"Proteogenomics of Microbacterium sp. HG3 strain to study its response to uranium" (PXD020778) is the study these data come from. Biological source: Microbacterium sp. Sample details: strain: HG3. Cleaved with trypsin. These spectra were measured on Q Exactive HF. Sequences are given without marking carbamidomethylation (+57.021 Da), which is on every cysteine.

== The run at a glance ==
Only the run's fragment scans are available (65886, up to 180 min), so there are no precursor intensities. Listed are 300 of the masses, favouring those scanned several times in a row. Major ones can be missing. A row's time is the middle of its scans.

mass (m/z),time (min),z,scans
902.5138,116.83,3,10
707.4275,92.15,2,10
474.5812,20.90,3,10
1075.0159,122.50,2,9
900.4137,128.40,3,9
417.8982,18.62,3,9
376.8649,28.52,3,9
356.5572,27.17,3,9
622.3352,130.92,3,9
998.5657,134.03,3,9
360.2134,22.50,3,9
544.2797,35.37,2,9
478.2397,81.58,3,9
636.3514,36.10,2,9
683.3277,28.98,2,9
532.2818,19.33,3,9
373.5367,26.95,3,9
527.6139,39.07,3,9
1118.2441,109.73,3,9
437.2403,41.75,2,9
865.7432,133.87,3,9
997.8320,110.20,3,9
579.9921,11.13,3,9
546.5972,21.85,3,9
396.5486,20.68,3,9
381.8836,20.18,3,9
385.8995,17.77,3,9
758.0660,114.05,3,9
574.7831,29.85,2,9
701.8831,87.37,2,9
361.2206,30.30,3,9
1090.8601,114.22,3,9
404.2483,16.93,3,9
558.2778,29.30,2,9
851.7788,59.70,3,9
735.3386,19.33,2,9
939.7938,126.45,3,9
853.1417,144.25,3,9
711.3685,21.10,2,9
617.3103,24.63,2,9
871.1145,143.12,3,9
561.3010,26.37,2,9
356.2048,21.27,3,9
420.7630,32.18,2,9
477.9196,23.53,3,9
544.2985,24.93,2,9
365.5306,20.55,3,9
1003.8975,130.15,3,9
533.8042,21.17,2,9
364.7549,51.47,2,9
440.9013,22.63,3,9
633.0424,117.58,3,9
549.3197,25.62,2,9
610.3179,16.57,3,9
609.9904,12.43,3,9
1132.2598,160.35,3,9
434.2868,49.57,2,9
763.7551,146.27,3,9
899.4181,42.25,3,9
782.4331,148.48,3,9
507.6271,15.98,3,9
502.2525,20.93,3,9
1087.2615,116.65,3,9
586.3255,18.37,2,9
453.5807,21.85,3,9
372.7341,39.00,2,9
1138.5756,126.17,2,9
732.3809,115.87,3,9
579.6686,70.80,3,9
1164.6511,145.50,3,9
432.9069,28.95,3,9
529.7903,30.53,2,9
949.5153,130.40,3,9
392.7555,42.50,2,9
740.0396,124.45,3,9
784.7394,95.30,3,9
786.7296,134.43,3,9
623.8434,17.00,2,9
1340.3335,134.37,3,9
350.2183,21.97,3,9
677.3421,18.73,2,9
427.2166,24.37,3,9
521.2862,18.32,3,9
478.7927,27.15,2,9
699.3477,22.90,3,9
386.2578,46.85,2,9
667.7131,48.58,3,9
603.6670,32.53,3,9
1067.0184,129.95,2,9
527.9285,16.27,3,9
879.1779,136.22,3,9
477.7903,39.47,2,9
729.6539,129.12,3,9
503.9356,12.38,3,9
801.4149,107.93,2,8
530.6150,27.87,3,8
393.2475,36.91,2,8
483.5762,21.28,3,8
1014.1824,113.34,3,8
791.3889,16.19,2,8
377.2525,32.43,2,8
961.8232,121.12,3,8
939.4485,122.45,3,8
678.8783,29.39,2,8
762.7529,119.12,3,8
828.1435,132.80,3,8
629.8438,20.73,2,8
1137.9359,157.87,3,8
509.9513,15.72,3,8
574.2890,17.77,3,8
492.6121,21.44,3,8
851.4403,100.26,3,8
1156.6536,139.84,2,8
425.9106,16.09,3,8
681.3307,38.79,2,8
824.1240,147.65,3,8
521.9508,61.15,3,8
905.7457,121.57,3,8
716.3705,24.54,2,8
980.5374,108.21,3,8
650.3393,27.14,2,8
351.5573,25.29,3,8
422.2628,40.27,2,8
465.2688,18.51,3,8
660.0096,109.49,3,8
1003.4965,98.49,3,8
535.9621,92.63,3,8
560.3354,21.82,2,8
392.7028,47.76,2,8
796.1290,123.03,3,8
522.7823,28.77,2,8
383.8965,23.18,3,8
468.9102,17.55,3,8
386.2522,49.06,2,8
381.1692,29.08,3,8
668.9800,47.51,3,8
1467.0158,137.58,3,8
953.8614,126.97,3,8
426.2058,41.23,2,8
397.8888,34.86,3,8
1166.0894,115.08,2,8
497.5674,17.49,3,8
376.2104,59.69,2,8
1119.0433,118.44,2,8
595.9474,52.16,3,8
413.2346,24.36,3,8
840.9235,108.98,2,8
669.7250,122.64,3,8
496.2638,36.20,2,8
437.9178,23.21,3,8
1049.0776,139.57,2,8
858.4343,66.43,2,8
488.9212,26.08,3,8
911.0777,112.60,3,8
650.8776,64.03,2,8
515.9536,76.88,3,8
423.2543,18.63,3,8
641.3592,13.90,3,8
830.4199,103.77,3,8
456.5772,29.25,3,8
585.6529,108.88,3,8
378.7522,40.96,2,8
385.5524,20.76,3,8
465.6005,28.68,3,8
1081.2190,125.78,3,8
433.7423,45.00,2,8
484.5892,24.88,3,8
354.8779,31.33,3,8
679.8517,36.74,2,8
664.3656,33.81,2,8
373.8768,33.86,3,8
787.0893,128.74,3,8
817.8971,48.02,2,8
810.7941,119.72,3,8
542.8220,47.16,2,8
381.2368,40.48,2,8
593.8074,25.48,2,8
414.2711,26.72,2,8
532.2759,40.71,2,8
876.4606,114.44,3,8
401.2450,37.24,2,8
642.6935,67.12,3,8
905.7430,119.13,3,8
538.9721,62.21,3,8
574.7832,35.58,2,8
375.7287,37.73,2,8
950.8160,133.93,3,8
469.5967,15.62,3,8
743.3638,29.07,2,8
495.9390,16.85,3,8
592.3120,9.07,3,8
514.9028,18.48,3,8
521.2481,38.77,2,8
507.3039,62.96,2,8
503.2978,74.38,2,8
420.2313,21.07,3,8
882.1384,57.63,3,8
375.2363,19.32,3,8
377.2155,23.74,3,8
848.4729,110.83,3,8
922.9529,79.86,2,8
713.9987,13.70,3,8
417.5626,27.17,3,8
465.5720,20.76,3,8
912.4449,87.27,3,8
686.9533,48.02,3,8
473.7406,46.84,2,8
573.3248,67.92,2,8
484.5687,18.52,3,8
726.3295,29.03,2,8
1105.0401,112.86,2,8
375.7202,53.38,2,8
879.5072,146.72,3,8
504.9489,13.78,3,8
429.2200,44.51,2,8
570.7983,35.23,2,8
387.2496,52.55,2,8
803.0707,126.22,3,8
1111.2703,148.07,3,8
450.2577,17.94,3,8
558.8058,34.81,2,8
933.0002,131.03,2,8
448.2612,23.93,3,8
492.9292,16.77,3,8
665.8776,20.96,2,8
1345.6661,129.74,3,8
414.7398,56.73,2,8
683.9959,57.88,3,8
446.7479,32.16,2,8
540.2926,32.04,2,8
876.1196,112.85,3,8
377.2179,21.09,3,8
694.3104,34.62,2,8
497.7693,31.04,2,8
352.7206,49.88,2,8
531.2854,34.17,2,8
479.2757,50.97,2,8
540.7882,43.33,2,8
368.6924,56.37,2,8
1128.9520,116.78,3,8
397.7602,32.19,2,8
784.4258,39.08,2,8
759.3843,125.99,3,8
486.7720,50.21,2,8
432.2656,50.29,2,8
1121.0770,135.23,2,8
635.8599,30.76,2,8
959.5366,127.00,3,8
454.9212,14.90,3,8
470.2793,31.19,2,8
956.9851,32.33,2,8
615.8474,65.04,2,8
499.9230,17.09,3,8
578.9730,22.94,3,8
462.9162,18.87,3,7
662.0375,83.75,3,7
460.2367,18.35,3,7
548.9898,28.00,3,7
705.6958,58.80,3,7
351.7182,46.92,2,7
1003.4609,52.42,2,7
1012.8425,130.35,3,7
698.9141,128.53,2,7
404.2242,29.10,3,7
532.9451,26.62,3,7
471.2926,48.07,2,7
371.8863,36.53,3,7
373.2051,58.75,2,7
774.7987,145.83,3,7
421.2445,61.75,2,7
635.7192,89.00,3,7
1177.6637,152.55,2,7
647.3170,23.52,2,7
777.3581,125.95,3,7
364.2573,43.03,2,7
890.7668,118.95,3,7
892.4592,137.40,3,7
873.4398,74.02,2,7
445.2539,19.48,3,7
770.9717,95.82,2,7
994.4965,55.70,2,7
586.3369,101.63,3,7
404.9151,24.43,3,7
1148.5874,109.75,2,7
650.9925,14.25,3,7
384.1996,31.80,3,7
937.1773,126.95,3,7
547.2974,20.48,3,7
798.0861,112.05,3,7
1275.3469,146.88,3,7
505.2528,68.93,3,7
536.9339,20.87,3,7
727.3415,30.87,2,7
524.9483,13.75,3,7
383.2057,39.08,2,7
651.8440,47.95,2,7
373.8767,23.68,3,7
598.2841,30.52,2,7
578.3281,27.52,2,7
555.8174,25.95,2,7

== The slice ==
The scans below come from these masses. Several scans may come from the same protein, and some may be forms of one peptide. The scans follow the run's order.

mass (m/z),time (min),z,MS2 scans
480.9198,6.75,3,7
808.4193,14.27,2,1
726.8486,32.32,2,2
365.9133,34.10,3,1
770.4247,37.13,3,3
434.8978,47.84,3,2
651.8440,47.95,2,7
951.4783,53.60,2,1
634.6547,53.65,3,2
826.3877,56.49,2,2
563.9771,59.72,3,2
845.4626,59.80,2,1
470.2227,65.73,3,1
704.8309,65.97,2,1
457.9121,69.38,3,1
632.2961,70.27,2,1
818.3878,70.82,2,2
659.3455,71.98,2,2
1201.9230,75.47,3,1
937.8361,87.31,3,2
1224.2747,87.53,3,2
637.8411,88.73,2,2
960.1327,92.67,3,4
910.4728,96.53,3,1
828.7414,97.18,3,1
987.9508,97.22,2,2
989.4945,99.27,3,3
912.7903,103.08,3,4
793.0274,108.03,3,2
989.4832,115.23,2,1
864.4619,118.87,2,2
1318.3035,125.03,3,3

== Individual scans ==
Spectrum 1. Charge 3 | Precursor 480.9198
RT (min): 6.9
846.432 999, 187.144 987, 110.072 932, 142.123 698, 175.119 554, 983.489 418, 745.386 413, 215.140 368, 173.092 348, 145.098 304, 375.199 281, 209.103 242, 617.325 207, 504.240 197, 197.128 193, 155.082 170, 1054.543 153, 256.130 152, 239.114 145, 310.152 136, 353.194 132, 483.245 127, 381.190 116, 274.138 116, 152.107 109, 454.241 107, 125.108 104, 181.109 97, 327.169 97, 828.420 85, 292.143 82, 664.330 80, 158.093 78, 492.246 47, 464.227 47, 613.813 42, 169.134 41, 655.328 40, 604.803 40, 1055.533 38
Call: ITATAHTQIEAER 0.99
Interpreted peaks: 110.072 = immonium H; 145.098 = internal-TA-CO; 155.082 = internal-TA-H2O; 158.093 = y1-NH3; 173.092 = internal-TA; 175.119 = y1; 181.109 = internal-AH-CO; 187.144 = a2; 197.128 = b2-H2O; 209.103 = internal-AH; 215.140 = b2; 239.114 = internal-HT; 256.130 = internal-TAT-H2O; 274.138 = internal-TAT; 310.152 = internal-TAH; 375.199 = y3; 381.190 = internal-ATAH; 483.245 = y8-H2O++; 492.246 = y8++; 504.240 = y4; 604.803 = y11-H2O++; 613.813 = y11++; 617.325 = y5; 655.328 = y12-H2O++; 664.330 = y12++; 745.386 = y6; 828.420 = y7-H2O; 846.432 = y7; 983.489 = y8; 1054.543 = y9

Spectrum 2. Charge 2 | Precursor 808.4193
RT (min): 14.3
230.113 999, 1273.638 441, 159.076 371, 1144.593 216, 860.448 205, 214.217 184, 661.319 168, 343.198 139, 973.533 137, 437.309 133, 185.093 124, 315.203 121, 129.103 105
Call: SAAIEGNIAKADEAQK 0.90
Interpreted peaks: 129.103 = y1-H2O; 159.076 = b2; 230.113 = b3; 315.203 = a4; 343.198 = b4; 661.319 = y6; 860.448 = y8; 973.533 = y9; 1144.593 = y11; 1273.638 = y12

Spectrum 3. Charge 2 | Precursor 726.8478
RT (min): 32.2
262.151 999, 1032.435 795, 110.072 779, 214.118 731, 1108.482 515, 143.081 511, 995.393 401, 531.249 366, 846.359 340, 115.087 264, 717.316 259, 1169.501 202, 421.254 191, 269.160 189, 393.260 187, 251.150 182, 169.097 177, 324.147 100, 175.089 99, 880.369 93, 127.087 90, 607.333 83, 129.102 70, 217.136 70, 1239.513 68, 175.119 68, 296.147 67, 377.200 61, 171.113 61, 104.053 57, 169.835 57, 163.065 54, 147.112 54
Call: VALHWEGEPGDSR 0.99
Interpreted peaks: 110.072 = immonium H; 171.113 = b2; 175.119 = y1; 251.150 = internal-LH; 262.151 = y2; 324.147 = internal-HW; 393.260 = a4; 421.254 = b4; 531.249 = y5; 607.333 = b5; 717.316 = y7; 846.359 = y8; 1032.435 = y9; 1169.501 = y10

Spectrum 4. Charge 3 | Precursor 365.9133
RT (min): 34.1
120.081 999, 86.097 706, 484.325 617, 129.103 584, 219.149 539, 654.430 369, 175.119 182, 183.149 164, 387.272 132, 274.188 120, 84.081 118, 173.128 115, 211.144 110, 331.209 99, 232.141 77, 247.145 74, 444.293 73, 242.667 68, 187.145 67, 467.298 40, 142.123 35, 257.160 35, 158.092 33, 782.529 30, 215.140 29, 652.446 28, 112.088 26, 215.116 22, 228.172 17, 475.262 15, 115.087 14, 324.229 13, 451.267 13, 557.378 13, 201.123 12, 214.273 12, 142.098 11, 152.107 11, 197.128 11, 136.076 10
Call: ITVKPILVGR 0.99
Interpreted peaks: 84.081 = immonium K-NH3; 86.097 = immonium L/I; 112.088 = immonium R-NH3; 158.092 = y1-NH3; 175.119 = y1; 187.145 = a2; 197.128 = b2-H2O; 215.116 = y2-NH3; 215.140 = b2; 232.141 = y2; 324.229 = internal-PIL; 331.209 = y3; 444.293 = y4; 557.378 = y5; 652.446 = b6; 654.430 = y6; 782.529 = y7

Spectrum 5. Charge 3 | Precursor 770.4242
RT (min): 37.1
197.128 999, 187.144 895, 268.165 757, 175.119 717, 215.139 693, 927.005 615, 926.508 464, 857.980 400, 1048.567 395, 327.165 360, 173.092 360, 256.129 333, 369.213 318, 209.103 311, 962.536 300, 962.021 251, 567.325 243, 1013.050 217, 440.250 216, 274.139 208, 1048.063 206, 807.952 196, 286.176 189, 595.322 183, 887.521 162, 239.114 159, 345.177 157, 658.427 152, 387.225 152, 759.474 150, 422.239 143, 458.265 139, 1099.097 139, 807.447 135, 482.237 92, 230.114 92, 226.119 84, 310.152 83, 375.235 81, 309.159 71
Compared with scan 1, this peptide measures about 868.51 Da heavier. Recurring here: scan 1's b2 and y1. Shifted by that mass, divided by the ion's charge: scan 1's y8++ to 926.508 (y16++ here), y11++ to 1048.063 (y19++ here).
Call: ITATAHTQIEAERQTALVSLR 0.99
Interpreted peaks: 173.092 = internal-TA; 175.119 = y1; 187.144 = a2; 197.128 = b2-H2O; 209.103 = internal-AH; 215.139 = b2; 230.114 = internal-TQ; 239.114 = internal-HT; 256.129 = internal-TAT-H2O; 268.165 = b3-H2O; 274.139 = internal-TAT; 286.176 = b3; 310.152 = internal-TAH; 345.177 = internal-TATA; 369.213 = b4-H2O; 375.235 = y3; 387.225 = b4; 440.250 = b5-H2O; 458.265 = b5; 567.325 = a6; 595.322 = b6; 658.427 = y6; 759.474 = y7; 807.447 = y14++; 807.952 = y14++ 13C; 857.980 = y15++; 887.521 = y8; 926.508 = y16++; 927.005 = y16++ 13C; 962.021 = y17++; 1048.063 = y19++; 1048.567 = y19++ 13C

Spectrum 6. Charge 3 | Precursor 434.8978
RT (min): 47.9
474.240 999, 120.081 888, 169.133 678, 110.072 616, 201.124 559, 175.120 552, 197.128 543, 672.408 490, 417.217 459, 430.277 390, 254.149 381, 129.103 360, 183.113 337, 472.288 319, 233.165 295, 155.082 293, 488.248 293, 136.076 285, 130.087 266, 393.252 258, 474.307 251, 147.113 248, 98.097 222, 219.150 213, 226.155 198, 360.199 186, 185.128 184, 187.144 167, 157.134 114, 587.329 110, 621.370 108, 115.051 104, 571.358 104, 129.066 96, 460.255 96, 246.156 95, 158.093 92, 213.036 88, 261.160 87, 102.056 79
Call: EVPGVYALGGGGAR 0.90
Interpreted peaks: 102.056 = a1; 136.076 = immonium Y; 158.093 = y1-NH3; 175.120 = y1; 201.124 = a2; 246.156 = y2; 254.149 = internal-VPG; 360.199 = y4; 417.217 = y5; 474.240 = y6; 488.248 = internal-PGVYA; 587.329 = y7

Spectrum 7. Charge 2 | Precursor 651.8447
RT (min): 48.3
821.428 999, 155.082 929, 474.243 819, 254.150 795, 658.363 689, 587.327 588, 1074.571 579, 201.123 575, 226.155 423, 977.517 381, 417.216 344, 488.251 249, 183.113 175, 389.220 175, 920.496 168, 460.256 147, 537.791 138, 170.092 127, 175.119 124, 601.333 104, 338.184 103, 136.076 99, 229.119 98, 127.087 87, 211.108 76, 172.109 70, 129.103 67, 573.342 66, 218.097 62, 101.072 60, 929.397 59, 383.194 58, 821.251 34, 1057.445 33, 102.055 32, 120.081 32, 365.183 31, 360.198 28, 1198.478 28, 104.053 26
The same neutral mass as scan 6, in a different charge state and at about the same time. Shared peaks include scan 6's y1, y4, y6 and y7.
Call: EVPGVYALGGGGAR 0.99
Interpreted peaks: 102.055 = a1; 127.087 = internal-PG-CO; 136.076 = immonium Y; 155.082 = internal-PG; 175.119 = y1; 201.123 = a2; 211.108 = b2-H2O; 229.119 = b2; 254.150 = internal-VPG; 360.198 = y4; 365.183 = b4-H2O; 383.194 = b4; 417.216 = internal-PGVY; 474.243 = y6; 488.251 = internal-PGVYA; 537.791 = y12++; 587.327 = y7; 601.333 = internal-PGVYAL; 658.363 = y8; 821.428 = y9; 920.496 = y10; 977.517 = y11; 1074.571 = y12

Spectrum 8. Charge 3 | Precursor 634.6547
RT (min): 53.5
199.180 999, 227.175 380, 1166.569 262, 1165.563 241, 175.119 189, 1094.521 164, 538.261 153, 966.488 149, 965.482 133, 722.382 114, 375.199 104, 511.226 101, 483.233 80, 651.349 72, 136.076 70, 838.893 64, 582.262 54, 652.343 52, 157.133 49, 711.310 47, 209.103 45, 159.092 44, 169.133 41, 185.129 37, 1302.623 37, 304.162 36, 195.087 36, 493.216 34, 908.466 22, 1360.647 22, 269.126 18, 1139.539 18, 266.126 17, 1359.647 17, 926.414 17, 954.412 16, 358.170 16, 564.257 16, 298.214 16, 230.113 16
Call: LLAGTSGHAEGWALYAER 0.99
Interpreted peaks: 136.076 = immonium Y; 157.133 = internal-LA-CO; 159.092 = immonium W; 175.119 = y1; 185.129 = internal-LA; 195.087 = internal-GH; 199.180 = a2; 209.103 = internal-HA; 227.175 = b2; 230.113 = internal-AGT; 266.126 = internal-GHA; 298.214 = b3; 304.162 = y2; 358.170 = y3-NH3; 375.199 = y3; 538.261 = y4; 651.349 = y5; 722.382 = y6; 908.466 = y7; 965.482 = y8; 966.488 = y8 13C; 1094.521 = y9; 1165.563 = y10; 1166.569 = y10 13C; 1302.623 = y11; 1359.647 = y12; 1360.647 = y12 13C

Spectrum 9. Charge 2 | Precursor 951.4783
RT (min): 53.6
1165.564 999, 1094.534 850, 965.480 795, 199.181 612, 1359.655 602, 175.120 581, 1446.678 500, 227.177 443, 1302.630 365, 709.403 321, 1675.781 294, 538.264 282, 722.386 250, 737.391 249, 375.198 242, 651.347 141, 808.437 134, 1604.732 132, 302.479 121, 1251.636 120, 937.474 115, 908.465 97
Same neutral mass as scan 8, at another charge and at about the same time. Recurring here: scan 8's y5, y6, y7, y8, y9, y10, y11 and y12.
Call: LLAGTSGHAEGWALYAER 0.99
Interpreted peaks: 175.120 = y1; 199.181 = a2; 227.177 = b2; 375.198 = y3; 538.264 = y4; 651.347 = y5; 709.403 = a8; 722.386 = y6; 737.391 = b8; 808.437 = b9; 908.465 = y7; 937.474 = b10; 965.480 = y8; 1094.534 = y9; 1165.564 = y10; 1251.636 = b13; 1302.630 = y11; 1359.655 = y12; 1446.678 = y13; 1604.732 = y15; 1675.781 = y16

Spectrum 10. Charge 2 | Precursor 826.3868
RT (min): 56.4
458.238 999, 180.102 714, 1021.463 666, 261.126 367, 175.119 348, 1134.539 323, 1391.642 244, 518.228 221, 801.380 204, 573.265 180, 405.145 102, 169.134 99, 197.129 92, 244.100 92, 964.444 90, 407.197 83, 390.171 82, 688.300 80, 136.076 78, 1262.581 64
Call: LM[+15.9949]EQLGYLDDPADR 0.99
Interpreted peaks: 136.076 = immonium Y; 175.119 = y1; 197.129 = b2-CH4SO; 261.126 = b2; 390.171 = b3; 405.145 = internal-M[+15.9949]EQ; 458.238 = y4; 518.228 = b4; 573.265 = y5; 688.300 = y6; 801.380 = y7; 964.444 = y8; 1021.463 = y9; 1134.539 = y10; 1262.581 = y11; 1391.642 = y12

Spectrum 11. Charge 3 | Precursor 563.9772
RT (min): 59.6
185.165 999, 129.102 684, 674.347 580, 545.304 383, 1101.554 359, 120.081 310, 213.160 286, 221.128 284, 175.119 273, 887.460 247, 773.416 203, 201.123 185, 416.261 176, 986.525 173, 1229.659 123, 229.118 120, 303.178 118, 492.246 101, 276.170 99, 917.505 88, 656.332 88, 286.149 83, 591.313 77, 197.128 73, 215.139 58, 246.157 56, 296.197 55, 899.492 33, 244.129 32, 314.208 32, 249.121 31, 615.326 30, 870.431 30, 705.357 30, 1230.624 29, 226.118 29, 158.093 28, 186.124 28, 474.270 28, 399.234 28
Call: VLTFKDVNVEELQR 0.99
Interpreted peaks: 120.081 = immonium F; 158.093 = y1-NH3; 175.119 = y1; 185.165 = a2; 197.128 = internal-LT-H2O; 201.123 = internal-VE-CO; 213.160 = b2; 215.139 = internal-LT; 221.128 = internal-TF-CO; 229.118 = internal-VE; 244.129 = internal-KD; 249.121 = internal-TF; 276.170 = internal-FK; 286.149 = y2-NH3; 296.197 = b3-H2O; 303.178 = y2; 314.208 = b3; 399.234 = y3-NH3; 416.261 = y3; 492.246 = internal-TFKD; 545.304 = y4; 615.326 = y10++; 656.332 = y5-H2O; 674.347 = y5; 773.416 = y6; 870.431 = y7-NH3; 887.460 = y7; 899.492 = b8-H2O; 917.505 = b8; 986.525 = y8; 1101.554 = y9; 1229.659 = y10

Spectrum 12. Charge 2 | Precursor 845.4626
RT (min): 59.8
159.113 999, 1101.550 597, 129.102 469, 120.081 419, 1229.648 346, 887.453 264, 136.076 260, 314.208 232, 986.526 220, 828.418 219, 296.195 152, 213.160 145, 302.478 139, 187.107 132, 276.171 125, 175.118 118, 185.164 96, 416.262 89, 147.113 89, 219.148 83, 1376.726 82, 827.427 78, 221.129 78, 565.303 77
The same neutral mass as scan 11, in a different charge state and at about the same time. The peaks in common include scan 11's b2, b3, y1, y3, y7, y8, y9 and y10.
Call: VLTFKDVNVEELQR 0.99
Interpreted peaks: 120.081 = immonium F; 175.118 = y1; 185.164 = a2; 213.160 = b2; 276.171 = internal-FK; 296.195 = b3-H2O; 314.208 = b3; 416.262 = y3; 887.453 = y7; 986.526 = y8; 1101.550 = y9; 1229.648 = y10; 1376.726 = y11

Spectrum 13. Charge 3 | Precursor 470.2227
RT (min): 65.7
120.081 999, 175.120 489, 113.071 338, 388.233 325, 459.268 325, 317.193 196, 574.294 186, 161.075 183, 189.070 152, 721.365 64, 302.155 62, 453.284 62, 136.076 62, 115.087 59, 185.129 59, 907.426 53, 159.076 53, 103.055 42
Call: GMLAEDAFDAAAAR 0.99
Interpreted peaks: 120.081 = immonium F; 161.075 = a2; 175.120 = y1; 185.129 = internal-LA; 189.070 = b2; 302.155 = b3; 317.193 = y3; 388.233 = y4; 459.268 = y5; 574.294 = y6; 721.365 = y7; 907.426 = y9

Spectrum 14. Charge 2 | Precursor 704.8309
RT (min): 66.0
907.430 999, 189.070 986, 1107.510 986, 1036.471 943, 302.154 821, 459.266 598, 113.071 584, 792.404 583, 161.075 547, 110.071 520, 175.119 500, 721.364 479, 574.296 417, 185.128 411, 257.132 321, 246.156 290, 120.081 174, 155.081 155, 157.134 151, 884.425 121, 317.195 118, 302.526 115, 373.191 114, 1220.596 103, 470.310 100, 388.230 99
The same neutral mass as scan 13, in a different charge state and at about the same time. The peaks in common include that scan's b3, y1, y3, y4, y5, y6, y7 and y9.
Call: GMLAEDAFDAAAAR 0.99
Interpreted peaks: 120.081 = immonium F; 157.134 = internal-LA-CO; 161.075 = a2; 175.119 = y1; 185.128 = internal-LA; 189.070 = b2; 246.156 = y2; 302.154 = b3; 317.195 = y3; 373.191 = b4; 388.230 = y4; 459.266 = y5; 574.296 = y6; 721.364 = y7; 792.404 = y8; 907.430 = y9; 1036.471 = y10; 1107.510 = y11; 1220.596 = y12

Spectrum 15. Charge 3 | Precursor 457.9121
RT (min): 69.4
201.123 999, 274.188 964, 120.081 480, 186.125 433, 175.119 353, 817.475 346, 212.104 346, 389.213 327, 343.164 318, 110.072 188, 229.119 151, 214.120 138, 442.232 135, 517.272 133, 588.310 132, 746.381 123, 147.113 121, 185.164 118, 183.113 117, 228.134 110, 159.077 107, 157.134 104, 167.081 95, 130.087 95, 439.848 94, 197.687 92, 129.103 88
Call: DLNVIASAAQDVR 0.99
Interpreted peaks: 159.077 = internal-AS; 175.119 = y1; 186.125 = internal-NV-CO; 201.123 = a2; 214.120 = internal-NV; 228.134 = internal-LN; 229.119 = b2; 274.188 = y2; 343.164 = b3; 389.213 = y3; 442.232 = b4; 517.272 = y4; 588.310 = y5; 746.381 = y7

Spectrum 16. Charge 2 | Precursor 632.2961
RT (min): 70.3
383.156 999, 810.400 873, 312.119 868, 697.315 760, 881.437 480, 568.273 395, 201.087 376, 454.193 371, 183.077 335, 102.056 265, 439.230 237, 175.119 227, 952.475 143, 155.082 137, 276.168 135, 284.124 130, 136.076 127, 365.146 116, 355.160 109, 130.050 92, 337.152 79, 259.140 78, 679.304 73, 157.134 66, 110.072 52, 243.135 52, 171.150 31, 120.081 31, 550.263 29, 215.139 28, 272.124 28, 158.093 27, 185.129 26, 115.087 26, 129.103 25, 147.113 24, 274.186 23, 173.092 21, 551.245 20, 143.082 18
Call: [-17.0265]-QAEAALEEYTR 0.99
Interpreted peaks: 102.056 = immonium E; 115.087 = internal-AA-CO; 136.076 = immonium Y; 143.082 = internal-AA; 155.082 = a2; 157.134 = internal-AL-CO; 158.093 = y1-NH3; 173.092 = internal-AE-CO; 175.119 = y1; 183.077 = b2; 185.129 = internal-AL; 201.087 = internal-AE; 215.139 = internal-LE-CO; 243.135 = internal-LE; 259.140 = y2-NH3; 272.124 = internal-AEA; 276.168 = y2; 284.124 = a3; 312.119 = b3; 355.160 = a4; 365.146 = b4-H2O; 383.156 = b4; 439.230 = y3; 454.193 = b5; 550.263 = y4-H2O; 551.245 = y4-NH3; 568.273 = y4; 697.315 = y5; 810.400 = y6; 881.437 = y7; 952.475 = y8

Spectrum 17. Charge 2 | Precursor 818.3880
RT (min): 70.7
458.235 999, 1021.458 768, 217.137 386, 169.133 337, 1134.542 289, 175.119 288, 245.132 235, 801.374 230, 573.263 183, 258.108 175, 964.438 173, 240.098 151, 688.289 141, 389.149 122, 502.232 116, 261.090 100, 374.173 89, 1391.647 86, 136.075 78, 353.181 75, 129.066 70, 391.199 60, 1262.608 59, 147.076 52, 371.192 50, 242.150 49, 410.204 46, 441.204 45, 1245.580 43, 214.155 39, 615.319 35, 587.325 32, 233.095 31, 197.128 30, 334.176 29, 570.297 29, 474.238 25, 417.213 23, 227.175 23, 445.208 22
Compared with scan 10, the neutral mass is about 16.00 Da lighter. The peaks in common include that scan's y5, y6, y7, y8, y9, y10, y11 and y12. Shifted by that mass: scan 10's b2 to 245.132, b3 to 374.173, b4 to 502.232.
Call: LMEQLGYLDDPADR 0.99
Interpreted peaks: 136.075 = immonium Y; 175.119 = y1; 214.155 = internal-QL-CO; 217.137 = a2; 233.095 = internal-ME-CO; 240.098 = internal-EQ-H2O; 242.150 = internal-QL; 245.132 = b2; 258.108 = internal-EQ; 261.090 = internal-ME; 334.176 = internal-LGY; 353.181 = internal-EQL-H2O; 371.192 = internal-EQL; 374.173 = b3; 389.149 = internal-MEQ; 441.204 = y4-NH3; 458.235 = y4; 474.238 = a4; 502.232 = b4; 573.263 = y5; 587.325 = a5; 615.319 = b5; 688.289 = y6; 801.374 = y7; 964.438 = y8; 1021.458 = y9; 1134.542 = y10; 1245.580 = y11-NH3; 1262.608 = y11; 1391.647 = y12

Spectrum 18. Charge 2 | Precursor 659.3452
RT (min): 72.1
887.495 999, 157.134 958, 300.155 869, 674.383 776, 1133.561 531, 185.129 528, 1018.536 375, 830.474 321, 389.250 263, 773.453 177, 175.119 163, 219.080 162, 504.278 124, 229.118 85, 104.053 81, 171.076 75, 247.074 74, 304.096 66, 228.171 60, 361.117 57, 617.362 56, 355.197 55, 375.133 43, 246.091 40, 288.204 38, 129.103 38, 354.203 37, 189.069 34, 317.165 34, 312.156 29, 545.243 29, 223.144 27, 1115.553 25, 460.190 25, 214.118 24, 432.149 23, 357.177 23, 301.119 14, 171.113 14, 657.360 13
Call: ALDMGGVGLDTLR 0.99
Interpreted peaks: 104.053 = immonium M; 157.134 = a2; 171.113 = internal-GL; 175.119 = y1; 185.129 = b2; 189.069 = internal-MG; 214.118 = internal-GGV; 219.080 = internal-DM-CO; 229.118 = internal-LD; 246.091 = internal-MGG; 247.074 = internal-DM; 288.204 = y2; 300.155 = b3; 304.096 = internal-DMG; 361.117 = internal-DMGG; 389.250 = y3; 504.278 = y4; 545.243 = b6; 617.362 = y5; 657.360 = y6-NH3; 674.383 = y6; 773.453 = y7; 830.474 = y8; 887.495 = y9; 1018.536 = y10; 1115.553 = y11-H2O; 1133.561 = y11

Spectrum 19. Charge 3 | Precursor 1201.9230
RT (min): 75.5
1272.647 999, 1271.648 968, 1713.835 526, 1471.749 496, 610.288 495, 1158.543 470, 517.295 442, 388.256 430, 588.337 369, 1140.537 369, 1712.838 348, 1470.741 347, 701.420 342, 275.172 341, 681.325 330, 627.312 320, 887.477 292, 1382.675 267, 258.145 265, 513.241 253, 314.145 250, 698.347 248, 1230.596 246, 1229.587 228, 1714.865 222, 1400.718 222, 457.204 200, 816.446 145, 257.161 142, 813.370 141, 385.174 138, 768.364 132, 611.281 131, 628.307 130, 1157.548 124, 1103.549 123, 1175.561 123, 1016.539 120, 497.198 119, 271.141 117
Call: AAENAGIASSTTTPTGSGFGIGGGAAQAPSEADLAEIQK 0.90
Interpreted peaks: 257.161 = y2-H2O; 258.145 = y2-NH3; 271.141 = internal-AAQ; 275.172 = y2; 385.174 = internal-APSE; 388.256 = y3; 457.204 = b5; 497.198 = b6-NH3; 517.295 = y4; 588.337 = y5; 610.288 = b7-NH3; 627.312 = b7; 681.325 = b8-NH3; 698.347 = b8; 701.420 = y6; 768.364 = b9-NH3; 816.446 = y7; 887.477 = y8; 1016.539 = y9; 1103.549 = y10; 1157.548 = b13-H2O; 1158.543 = b13-NH3; 1175.561 = b13; 1271.648 = y12; 1272.647 = y12 13C; 1382.675 = y13-NH3; 1470.741 = y14; 1471.749 = y14 13C; 1712.838 = y18; 1713.835 = y18 13C

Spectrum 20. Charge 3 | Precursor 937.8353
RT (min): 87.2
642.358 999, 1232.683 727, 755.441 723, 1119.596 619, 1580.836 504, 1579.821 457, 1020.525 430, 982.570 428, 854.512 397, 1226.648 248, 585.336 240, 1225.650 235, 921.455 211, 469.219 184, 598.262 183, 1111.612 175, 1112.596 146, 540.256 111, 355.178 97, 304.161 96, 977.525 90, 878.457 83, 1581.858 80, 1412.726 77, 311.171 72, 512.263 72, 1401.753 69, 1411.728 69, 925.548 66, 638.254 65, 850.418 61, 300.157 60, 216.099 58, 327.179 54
Call: AAPYHPNVAVVIPAWNEGAVIGPAIER 0.99
Interpreted peaks: 304.161 = y2; 311.171 = internal-PNV; 355.178 = internal-PAW; 469.219 = internal-APYH; 512.263 = a5; 540.256 = b5; 585.336 = y5; 598.262 = internal-PAWNE; 642.358 = y6; 755.441 = y7; 850.418 = b8; 854.512 = y8; 921.455 = b9; 925.548 = y9; 982.570 = y10; 1020.525 = b10; 1111.612 = y11; 1119.596 = b11; 1225.650 = y12; 1226.648 = y12 13C; 1232.683 = b12; 1411.728 = y13; 1412.726 = y13 13C; 1579.821 = y15; 1580.836 = y15 13C

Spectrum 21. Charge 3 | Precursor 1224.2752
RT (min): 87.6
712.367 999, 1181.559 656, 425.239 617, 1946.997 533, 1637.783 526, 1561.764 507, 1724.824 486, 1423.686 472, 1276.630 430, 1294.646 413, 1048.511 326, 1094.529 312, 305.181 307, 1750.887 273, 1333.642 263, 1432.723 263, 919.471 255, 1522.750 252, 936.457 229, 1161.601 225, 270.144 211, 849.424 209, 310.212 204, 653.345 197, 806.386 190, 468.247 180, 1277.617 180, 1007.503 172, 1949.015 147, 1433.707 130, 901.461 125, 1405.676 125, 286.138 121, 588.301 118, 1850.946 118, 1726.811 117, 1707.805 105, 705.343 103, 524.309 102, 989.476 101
Call: STVSSDKTIELDGVEYPVIDVEISSASHPFYTGK 0.99
Interpreted peaks: 270.144 = b3-H2O; 286.138 = internal-LDG; 305.181 = y3; 310.212 = internal-PVI; 425.239 = internal-PVID; 468.247 = y4; 524.309 = internal-PVIDV; 705.343 = b7; 712.367 = y6; 806.386 = b8; 849.424 = y7; 901.461 = b9-H2O; 919.471 = b9; 936.457 = y8; 989.476 = y9-H2O; 1007.503 = y9; 1048.511 = b10; 1094.529 = y10; 1161.601 = b11; 1181.559 = y11; 1276.630 = b12; 1277.617 = y12-NH3; 1294.646 = y12; 1333.642 = b13; 1405.676 = y13-H2O; 1423.686 = y13; 1432.723 = b14; 1522.750 = y14; 1561.764 = b15; 1637.783 = y15; 1707.805 = b16-NH3; 1724.824 = b16; 1750.887 = y16; 1946.997 = y18

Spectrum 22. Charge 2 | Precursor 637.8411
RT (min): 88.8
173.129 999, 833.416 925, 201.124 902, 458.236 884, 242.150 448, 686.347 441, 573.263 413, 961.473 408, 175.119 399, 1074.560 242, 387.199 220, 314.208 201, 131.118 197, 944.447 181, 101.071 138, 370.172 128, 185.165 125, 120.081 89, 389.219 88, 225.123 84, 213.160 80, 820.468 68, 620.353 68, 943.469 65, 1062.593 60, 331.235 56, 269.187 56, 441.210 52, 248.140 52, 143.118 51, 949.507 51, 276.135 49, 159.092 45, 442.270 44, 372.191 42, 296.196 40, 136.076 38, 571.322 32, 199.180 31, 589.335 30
Call: SLLQFLDAPDR 0.99
Interpreted peaks: 101.071 = immonium Q; 120.081 = immonium F; 173.129 = a2; 175.119 = y1; 201.124 = b2; 242.150 = internal-LQ; 248.140 = internal-QF-CO; 276.135 = internal-QF; 296.196 = b3-H2O; 314.208 = b3; 370.172 = y3-NH3; 387.199 = y3; 389.219 = internal-LQF; 441.210 = y4-NH3; 442.270 = b4; 458.236 = y4; 571.322 = b5-H2O; 573.263 = y5; 589.335 = b5; 686.347 = y6; 833.416 = y7; 943.469 = y8-H2O; 944.447 = y8-NH3; 961.473 = y8; 1074.560 = y9

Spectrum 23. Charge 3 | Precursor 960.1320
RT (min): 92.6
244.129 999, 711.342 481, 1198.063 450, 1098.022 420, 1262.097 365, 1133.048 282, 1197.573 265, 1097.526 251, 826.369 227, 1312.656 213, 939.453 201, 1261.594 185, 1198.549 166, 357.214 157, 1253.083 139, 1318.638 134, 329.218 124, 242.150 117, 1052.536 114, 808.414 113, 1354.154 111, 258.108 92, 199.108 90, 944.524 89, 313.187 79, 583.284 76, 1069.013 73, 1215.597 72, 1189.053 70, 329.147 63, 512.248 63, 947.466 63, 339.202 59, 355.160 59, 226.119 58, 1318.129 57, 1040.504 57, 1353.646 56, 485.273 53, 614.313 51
Call: TAALQEAGGWYDRFPYLIDQASYSR 0.99
Interpreted peaks: 226.119 = b3-H2O; 242.150 = internal-LQ; 244.129 = b3; 258.108 = internal-QE; 313.187 = internal-ALQ; 329.147 = internal-QEA; 329.218 = a4; 339.202 = b4-H2O; 357.214 = b4; 485.273 = b5; 512.248 = y4; 583.284 = y5; 614.313 = b6; 711.342 = y6; 808.414 = y13++; 826.369 = y7; 939.453 = y8; 947.466 = y15++; 1040.504 = y16++; 1052.536 = y9; 1069.013 = y17++; 1097.526 = y18++; 1098.022 = y18++ 13C; 1133.048 = y19++; 1189.053 = y20-NH3++; 1197.573 = y20++; 1215.597 = y10; 1253.083 = y21-NH3++; 1261.594 = y21++; 1262.097 = y21++ 13C; 1312.656 = y11; 1318.129 = y22++; 1318.638 = y22++ 13C; 1353.646 = y23++; 1354.154 = y23++ 13C

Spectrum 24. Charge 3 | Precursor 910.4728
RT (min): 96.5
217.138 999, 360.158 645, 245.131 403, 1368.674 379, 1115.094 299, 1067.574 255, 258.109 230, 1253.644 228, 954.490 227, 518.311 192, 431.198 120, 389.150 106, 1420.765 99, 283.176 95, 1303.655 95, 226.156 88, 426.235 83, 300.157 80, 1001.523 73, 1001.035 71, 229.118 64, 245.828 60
Call: MLDAAGGIAWIGLYRPSPEEVASVAR 0.60
Interpreted peaks: 217.138 = a2; 229.118 = internal-LD; 245.131 = b2; 258.109 = internal-DAA; 300.157 = internal-LDA; 360.158 = b3; 431.198 = b4; 1001.035 = y18++

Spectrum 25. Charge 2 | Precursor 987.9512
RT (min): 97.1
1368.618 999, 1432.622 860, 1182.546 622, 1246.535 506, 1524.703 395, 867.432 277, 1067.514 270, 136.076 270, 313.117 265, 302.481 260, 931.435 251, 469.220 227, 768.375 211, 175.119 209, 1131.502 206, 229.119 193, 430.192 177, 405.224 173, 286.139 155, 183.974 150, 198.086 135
Call: LDGTGVWDAEYALDFM[+15.9949]R 0.99
Interpreted peaks: 136.076 = immonium Y; 175.119 = y1; 229.119 = b2; 286.139 = b3; 405.224 = y3-CH4SO; 469.220 = y3; 768.375 = y6; 867.432 = y7-CH4SO; 931.435 = y7; 1067.514 = y9-CH4SO; 1131.502 = y9; 1182.546 = y10-CH4SO; 1246.535 = y10; 1368.618 = y11-CH4SO; 1432.622 = y11

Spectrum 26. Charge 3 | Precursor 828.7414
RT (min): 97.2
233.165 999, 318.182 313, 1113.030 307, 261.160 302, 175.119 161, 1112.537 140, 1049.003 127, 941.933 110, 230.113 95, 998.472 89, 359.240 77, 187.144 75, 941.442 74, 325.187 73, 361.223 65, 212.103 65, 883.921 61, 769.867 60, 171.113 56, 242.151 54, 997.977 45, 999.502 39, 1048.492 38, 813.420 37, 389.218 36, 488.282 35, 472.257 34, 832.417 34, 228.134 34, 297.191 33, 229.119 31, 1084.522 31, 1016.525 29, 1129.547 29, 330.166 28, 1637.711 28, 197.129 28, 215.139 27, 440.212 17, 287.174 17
Call: FLGATIDLDETYEWGREELAR 0.99
Interpreted peaks: 171.113 = internal-LG; 175.119 = y1; 187.144 = internal-TI-CO; 197.129 = internal-TI-H2O; 212.103 = internal-GAT-H2O; 215.139 = internal-TI; 229.119 = internal-ID; 230.113 = internal-GAT; 233.165 = a2; 242.151 = internal-LGA; 261.160 = b2; 318.182 = b3; 330.166 = internal-TID; 359.240 = y3; 361.223 = a4; 389.218 = b4; 472.257 = b5-H2O; 488.282 = y4; 769.867 = y12++; 813.420 = y7-NH3; 883.921 = y14++; 941.442 = y15++; 997.977 = y16++; 998.472 = y16++ 13C; 999.502 = y8-NH3; 1016.525 = y8; 1048.492 = y17++; 1112.537 = y19++; 1113.030 = y19++ 13C

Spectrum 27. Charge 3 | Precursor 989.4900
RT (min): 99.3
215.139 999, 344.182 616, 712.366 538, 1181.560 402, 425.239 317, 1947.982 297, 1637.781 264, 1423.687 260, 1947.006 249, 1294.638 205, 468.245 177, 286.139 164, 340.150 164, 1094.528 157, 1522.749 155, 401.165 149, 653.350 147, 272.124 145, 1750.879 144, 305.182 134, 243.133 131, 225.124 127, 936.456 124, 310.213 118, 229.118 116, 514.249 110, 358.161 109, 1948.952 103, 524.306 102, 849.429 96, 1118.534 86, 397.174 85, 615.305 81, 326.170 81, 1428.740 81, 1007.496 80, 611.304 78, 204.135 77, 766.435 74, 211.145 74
Against scan 21, the neutral mass is about 704.36 Da lighter. Recurring here: scan 21's y9, y10, y11, y12, y13, y14, y15 and y16.
Call: TIELDGVEYPVIDVEISSASHPFYTGK 0.99
Interpreted peaks: 204.135 = y2; 215.139 = b2; 225.124 = internal-IE-H2O; 229.118 = internal-LD; 243.133 = internal-IE; 272.124 = internal-DGV; 286.139 = internal-LDG; 305.182 = y3; 310.213 = internal-PVI; 326.170 = b3-H2O; 340.150 = internal-ELD-H2O; 344.182 = b3; 358.161 = internal-ELD; 401.165 = internal-DGVE; 425.239 = internal-PVID; 468.245 = y4; 524.306 = internal-PVIDV; 611.304 = b6-H2O; 653.350 = internal-PVIDVE; 712.366 = y6; 849.429 = y7; 936.456 = y8; 1007.496 = y9; 1094.528 = y10; 1181.560 = y11; 1294.638 = y12; 1423.687 = y13; 1522.749 = y14; 1637.781 = y15; 1750.879 = y16

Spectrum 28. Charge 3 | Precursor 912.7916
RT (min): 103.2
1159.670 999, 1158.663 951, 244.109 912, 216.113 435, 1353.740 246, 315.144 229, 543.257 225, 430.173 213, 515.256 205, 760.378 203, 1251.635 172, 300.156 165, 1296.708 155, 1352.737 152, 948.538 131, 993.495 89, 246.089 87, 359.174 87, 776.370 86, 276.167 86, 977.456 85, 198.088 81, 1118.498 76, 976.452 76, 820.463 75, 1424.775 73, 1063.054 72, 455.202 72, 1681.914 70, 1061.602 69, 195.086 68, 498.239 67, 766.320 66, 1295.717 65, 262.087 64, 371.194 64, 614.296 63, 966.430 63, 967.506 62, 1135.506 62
Call: GWADLAAQGWADAAGHPIQYANLAIR 0.90
Interpreted peaks: 195.086 = internal-GH; 216.113 = a2; 244.109 = b2; 300.156 = internal-ADL; 315.144 = b3; 371.194 = internal-ADLA; 430.173 = b4; 543.257 = b5; 614.296 = b6; 820.463 = y7; 948.538 = y8; 1061.602 = y9; 1158.663 = y10; 1159.670 = y10 13C; 1295.717 = y11; 1352.737 = y12; 1353.740 = y12 13C

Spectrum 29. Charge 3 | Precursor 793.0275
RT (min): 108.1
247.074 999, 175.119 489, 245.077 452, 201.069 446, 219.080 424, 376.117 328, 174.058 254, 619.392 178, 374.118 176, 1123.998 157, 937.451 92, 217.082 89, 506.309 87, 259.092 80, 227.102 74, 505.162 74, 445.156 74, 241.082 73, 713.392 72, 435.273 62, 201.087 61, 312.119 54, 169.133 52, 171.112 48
Call: MDEEAFDDYDRELELALFR 0.90
Interpreted peaks: 175.119 = y1; 201.087 = internal-EA; 217.082 = internal-DE-CO; 219.080 = a2; 241.082 = internal-EE-H2O; 245.077 = internal-DE; 247.074 = b2; 259.092 = internal-EE; 374.118 = internal-DEE; 376.117 = b3; 435.273 = y3; 445.156 = internal-DEEA; 505.162 = b4; 506.309 = y4; 619.392 = y5

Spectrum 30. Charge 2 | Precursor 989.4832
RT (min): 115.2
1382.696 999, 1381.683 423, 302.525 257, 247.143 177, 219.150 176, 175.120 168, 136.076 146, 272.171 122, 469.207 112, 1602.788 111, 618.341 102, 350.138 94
Call: VFEGYPLQYFDLGWSR as its M+1 isotope 0.90
Interpreted peaks: 136.076 = immonium Y; 175.120 = y1; 219.150 = a2; 247.143 = b2; 618.341 = y5; 1381.683 = y11; 1382.696 = y11 13C

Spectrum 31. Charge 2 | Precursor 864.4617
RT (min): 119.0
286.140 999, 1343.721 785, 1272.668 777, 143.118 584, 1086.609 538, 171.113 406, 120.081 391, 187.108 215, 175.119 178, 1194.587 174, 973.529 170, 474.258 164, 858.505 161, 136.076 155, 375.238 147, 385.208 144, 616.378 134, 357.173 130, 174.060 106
Call: AVDVAGELDEILQLSR 0.99
Interpreted peaks: 143.118 = a2; 171.113 = b2; 175.119 = y1; 286.140 = b3; 375.238 = y3; 385.208 = b4; 616.378 = y5; 858.505 = y7; 973.529 = y8; 1086.609 = y9; 1272.668 = y11; 1343.721 = y12

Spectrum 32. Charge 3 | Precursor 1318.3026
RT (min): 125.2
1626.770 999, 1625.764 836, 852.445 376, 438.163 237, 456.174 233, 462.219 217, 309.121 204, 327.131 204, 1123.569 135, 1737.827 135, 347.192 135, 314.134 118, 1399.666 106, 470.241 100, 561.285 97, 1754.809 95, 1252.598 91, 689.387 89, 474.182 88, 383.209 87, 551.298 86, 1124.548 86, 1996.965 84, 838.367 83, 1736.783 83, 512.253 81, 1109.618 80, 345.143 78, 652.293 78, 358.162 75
Call: EGASEPVWSVTGLSSILEDEIQPEFEGVDYKVDAEK 0.90
Interpreted peaks: 314.134 = internal-SEP; 327.131 = b4-H2O; 345.143 = b4; 347.192 = y3; 358.162 = internal-LED; 383.209 = internal-PVW; 456.174 = b5-H2O; 462.219 = y4; 470.241 = internal-PVWS; 474.182 = b5; 512.253 = internal-EPVW; 561.285 = y5; 652.293 = b7-H2O; 689.387 = y6; 838.367 = b8-H2O; 852.445 = y7; 1123.569 = y10; 1252.598 = y11; 1399.666 = y12; 1625.764 = y14; 1626.770 = y14 13C; 1736.783 = y15-NH3; 1737.827 = b32-NH3++

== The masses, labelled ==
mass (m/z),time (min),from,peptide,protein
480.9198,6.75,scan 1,ITATAHTQIEAER,F0F1 ATP synthase subunit B (A0ACD4B1V9)
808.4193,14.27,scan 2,SAAIEGNIAKADEAQK,F0F1 ATP synthase subunit B (A0ACD4B1V9)
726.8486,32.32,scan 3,VALHWEGEPGDSR,-
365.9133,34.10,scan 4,ITVKPILVGR,-
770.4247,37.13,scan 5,ITATAHTQIEAERQTALVSLR,F0F1 ATP synthase subunit B (A0ACD4B1V9)
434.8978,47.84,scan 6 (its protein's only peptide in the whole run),EVPGVYALGGGGAR,Asp23/Gls24 family envelope stress response protein (A0AAD3ZZ12) (rests on one peptide)
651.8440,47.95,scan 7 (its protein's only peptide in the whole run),EVPGVYALGGGGAR,Asp23/Gls24 family envelope stress response protein (A0AAD3ZZ12) (rests on one peptide)
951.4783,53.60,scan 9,LLAGTSGHAEGWALYAER,DUF885 domain-containing protein (A0A4Y4B987)
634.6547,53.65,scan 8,LLAGTSGHAEGWALYAER,DUF885 domain-containing protein (A0A4Y4B987)
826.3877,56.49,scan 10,LM[+15.9949]EQLGYLDDPADR,DUF885 domain-containing protein (A0A4Y4B987)
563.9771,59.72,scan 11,VLTFKDVNVEELQR,DUF2469 domain-containing protein (A0ACD4B1N6)
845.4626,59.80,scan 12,VLTFKDVNVEELQR,DUF2469 domain-containing protein (A0ACD4B1N6)
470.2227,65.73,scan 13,GMLAEDAFDAAAAR,-
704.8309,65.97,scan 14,GMLAEDAFDAAAAR,-
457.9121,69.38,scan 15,DLNVIASAAQDVR,DUF885 domain-containing protein (A0A4Y4B987)
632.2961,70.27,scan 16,[-17.0265]-QAEAALEEYTR,F0F1 ATP synthase subunit B (A0ACD4B1V9)
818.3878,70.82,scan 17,LMEQLGYLDDPADR,DUF885 domain-containing protein (A0A4Y4B987)
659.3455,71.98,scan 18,ALDMGGVGLDTLR,DUF885 domain-containing protein (A0A4Y4B987)
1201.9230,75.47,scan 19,AAENAGIASSTTTPTGSGFGIGGGAAQAPSEADLAEIQK,-
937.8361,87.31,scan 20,AAPYHPNVAVVIPAWNEGAVIGPAIER,-
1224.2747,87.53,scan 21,STVSSDKTIELDGVEYPVIDVEISSASHPFYTGK,rpmE2
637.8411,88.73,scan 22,SLLQFLDAPDR,-
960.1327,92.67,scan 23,TAALQEAGGWYDRFPYLIDQASYSR,-
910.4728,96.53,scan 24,MLDAAGGIAWIGLYRPSPEEVASVAR (uncertain),-
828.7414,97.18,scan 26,FLGATIDLDETYEWGREELAR,DUF885 domain-containing protein (A0A4Y4B987)
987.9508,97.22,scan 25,LDGTGVWDAEYALDFM[+15.9949]R,DUF885 domain-containing protein (A0A4Y4B987)
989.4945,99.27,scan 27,TIELDGVEYPVIDVEISSASHPFYTGK,rpmE2
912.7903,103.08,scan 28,GWADLAAQGWADAAGHPIQYANLAIR,-
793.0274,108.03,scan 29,MDEEAFDDYDRELELALFR,DUF2469 domain-containing protein (A0ACD4B1N6)
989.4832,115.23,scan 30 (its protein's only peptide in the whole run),VFEGYPLQYFDLGWSR as its M+1 isotope,LpqB family beta-propeller domain-containing protein (A0ACD4B2S5) (rests on one peptide)
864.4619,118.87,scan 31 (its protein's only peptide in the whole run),AVDVAGELDEILQLSR,Nuclease SbcCD subunit C (A0AAJ5VCM9) (rests on one peptide)
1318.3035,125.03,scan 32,EGASEPVWSVTGLSSILEDEIQPEFEGVDYKVDAEK,-

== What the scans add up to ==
- Scans 1, 2, 5 and 16: 4 peptides of F0F1 ATP synthase subunit B (NMQ05_10740, A0ACD4B1V9, Microbacterium maritypicum). These scans cover residues 56-82 and 120-140 of its 184 residues.
- Scans 8, 9, 10, 15, 17, 18, 25 and 26: 6 peptides of DUF885 domain-containing protein (MLI01_18650, A0A4Y4B987, Microbacterium maritypicum). These scans cover residues 100-112, 245-265, 408-439, 466-482 and 540-552 of its 558 residues.
- Scans 11, 12 and 29: 2 peptides of DUF2469 domain-containing protein (NMQ05_09630, A0ACD4B1N6, Microbacterium maritypicum). These scans cover residues 1-19 and 81-94 of its 108 residues.
- Scans 21 and 27: 2 peptides of Large ribosomal subunit protein bL31B (rpmE2, A0A147F5Q9, Microbacterium testaceum). These scans cover residues 27-60 of its 83 residues.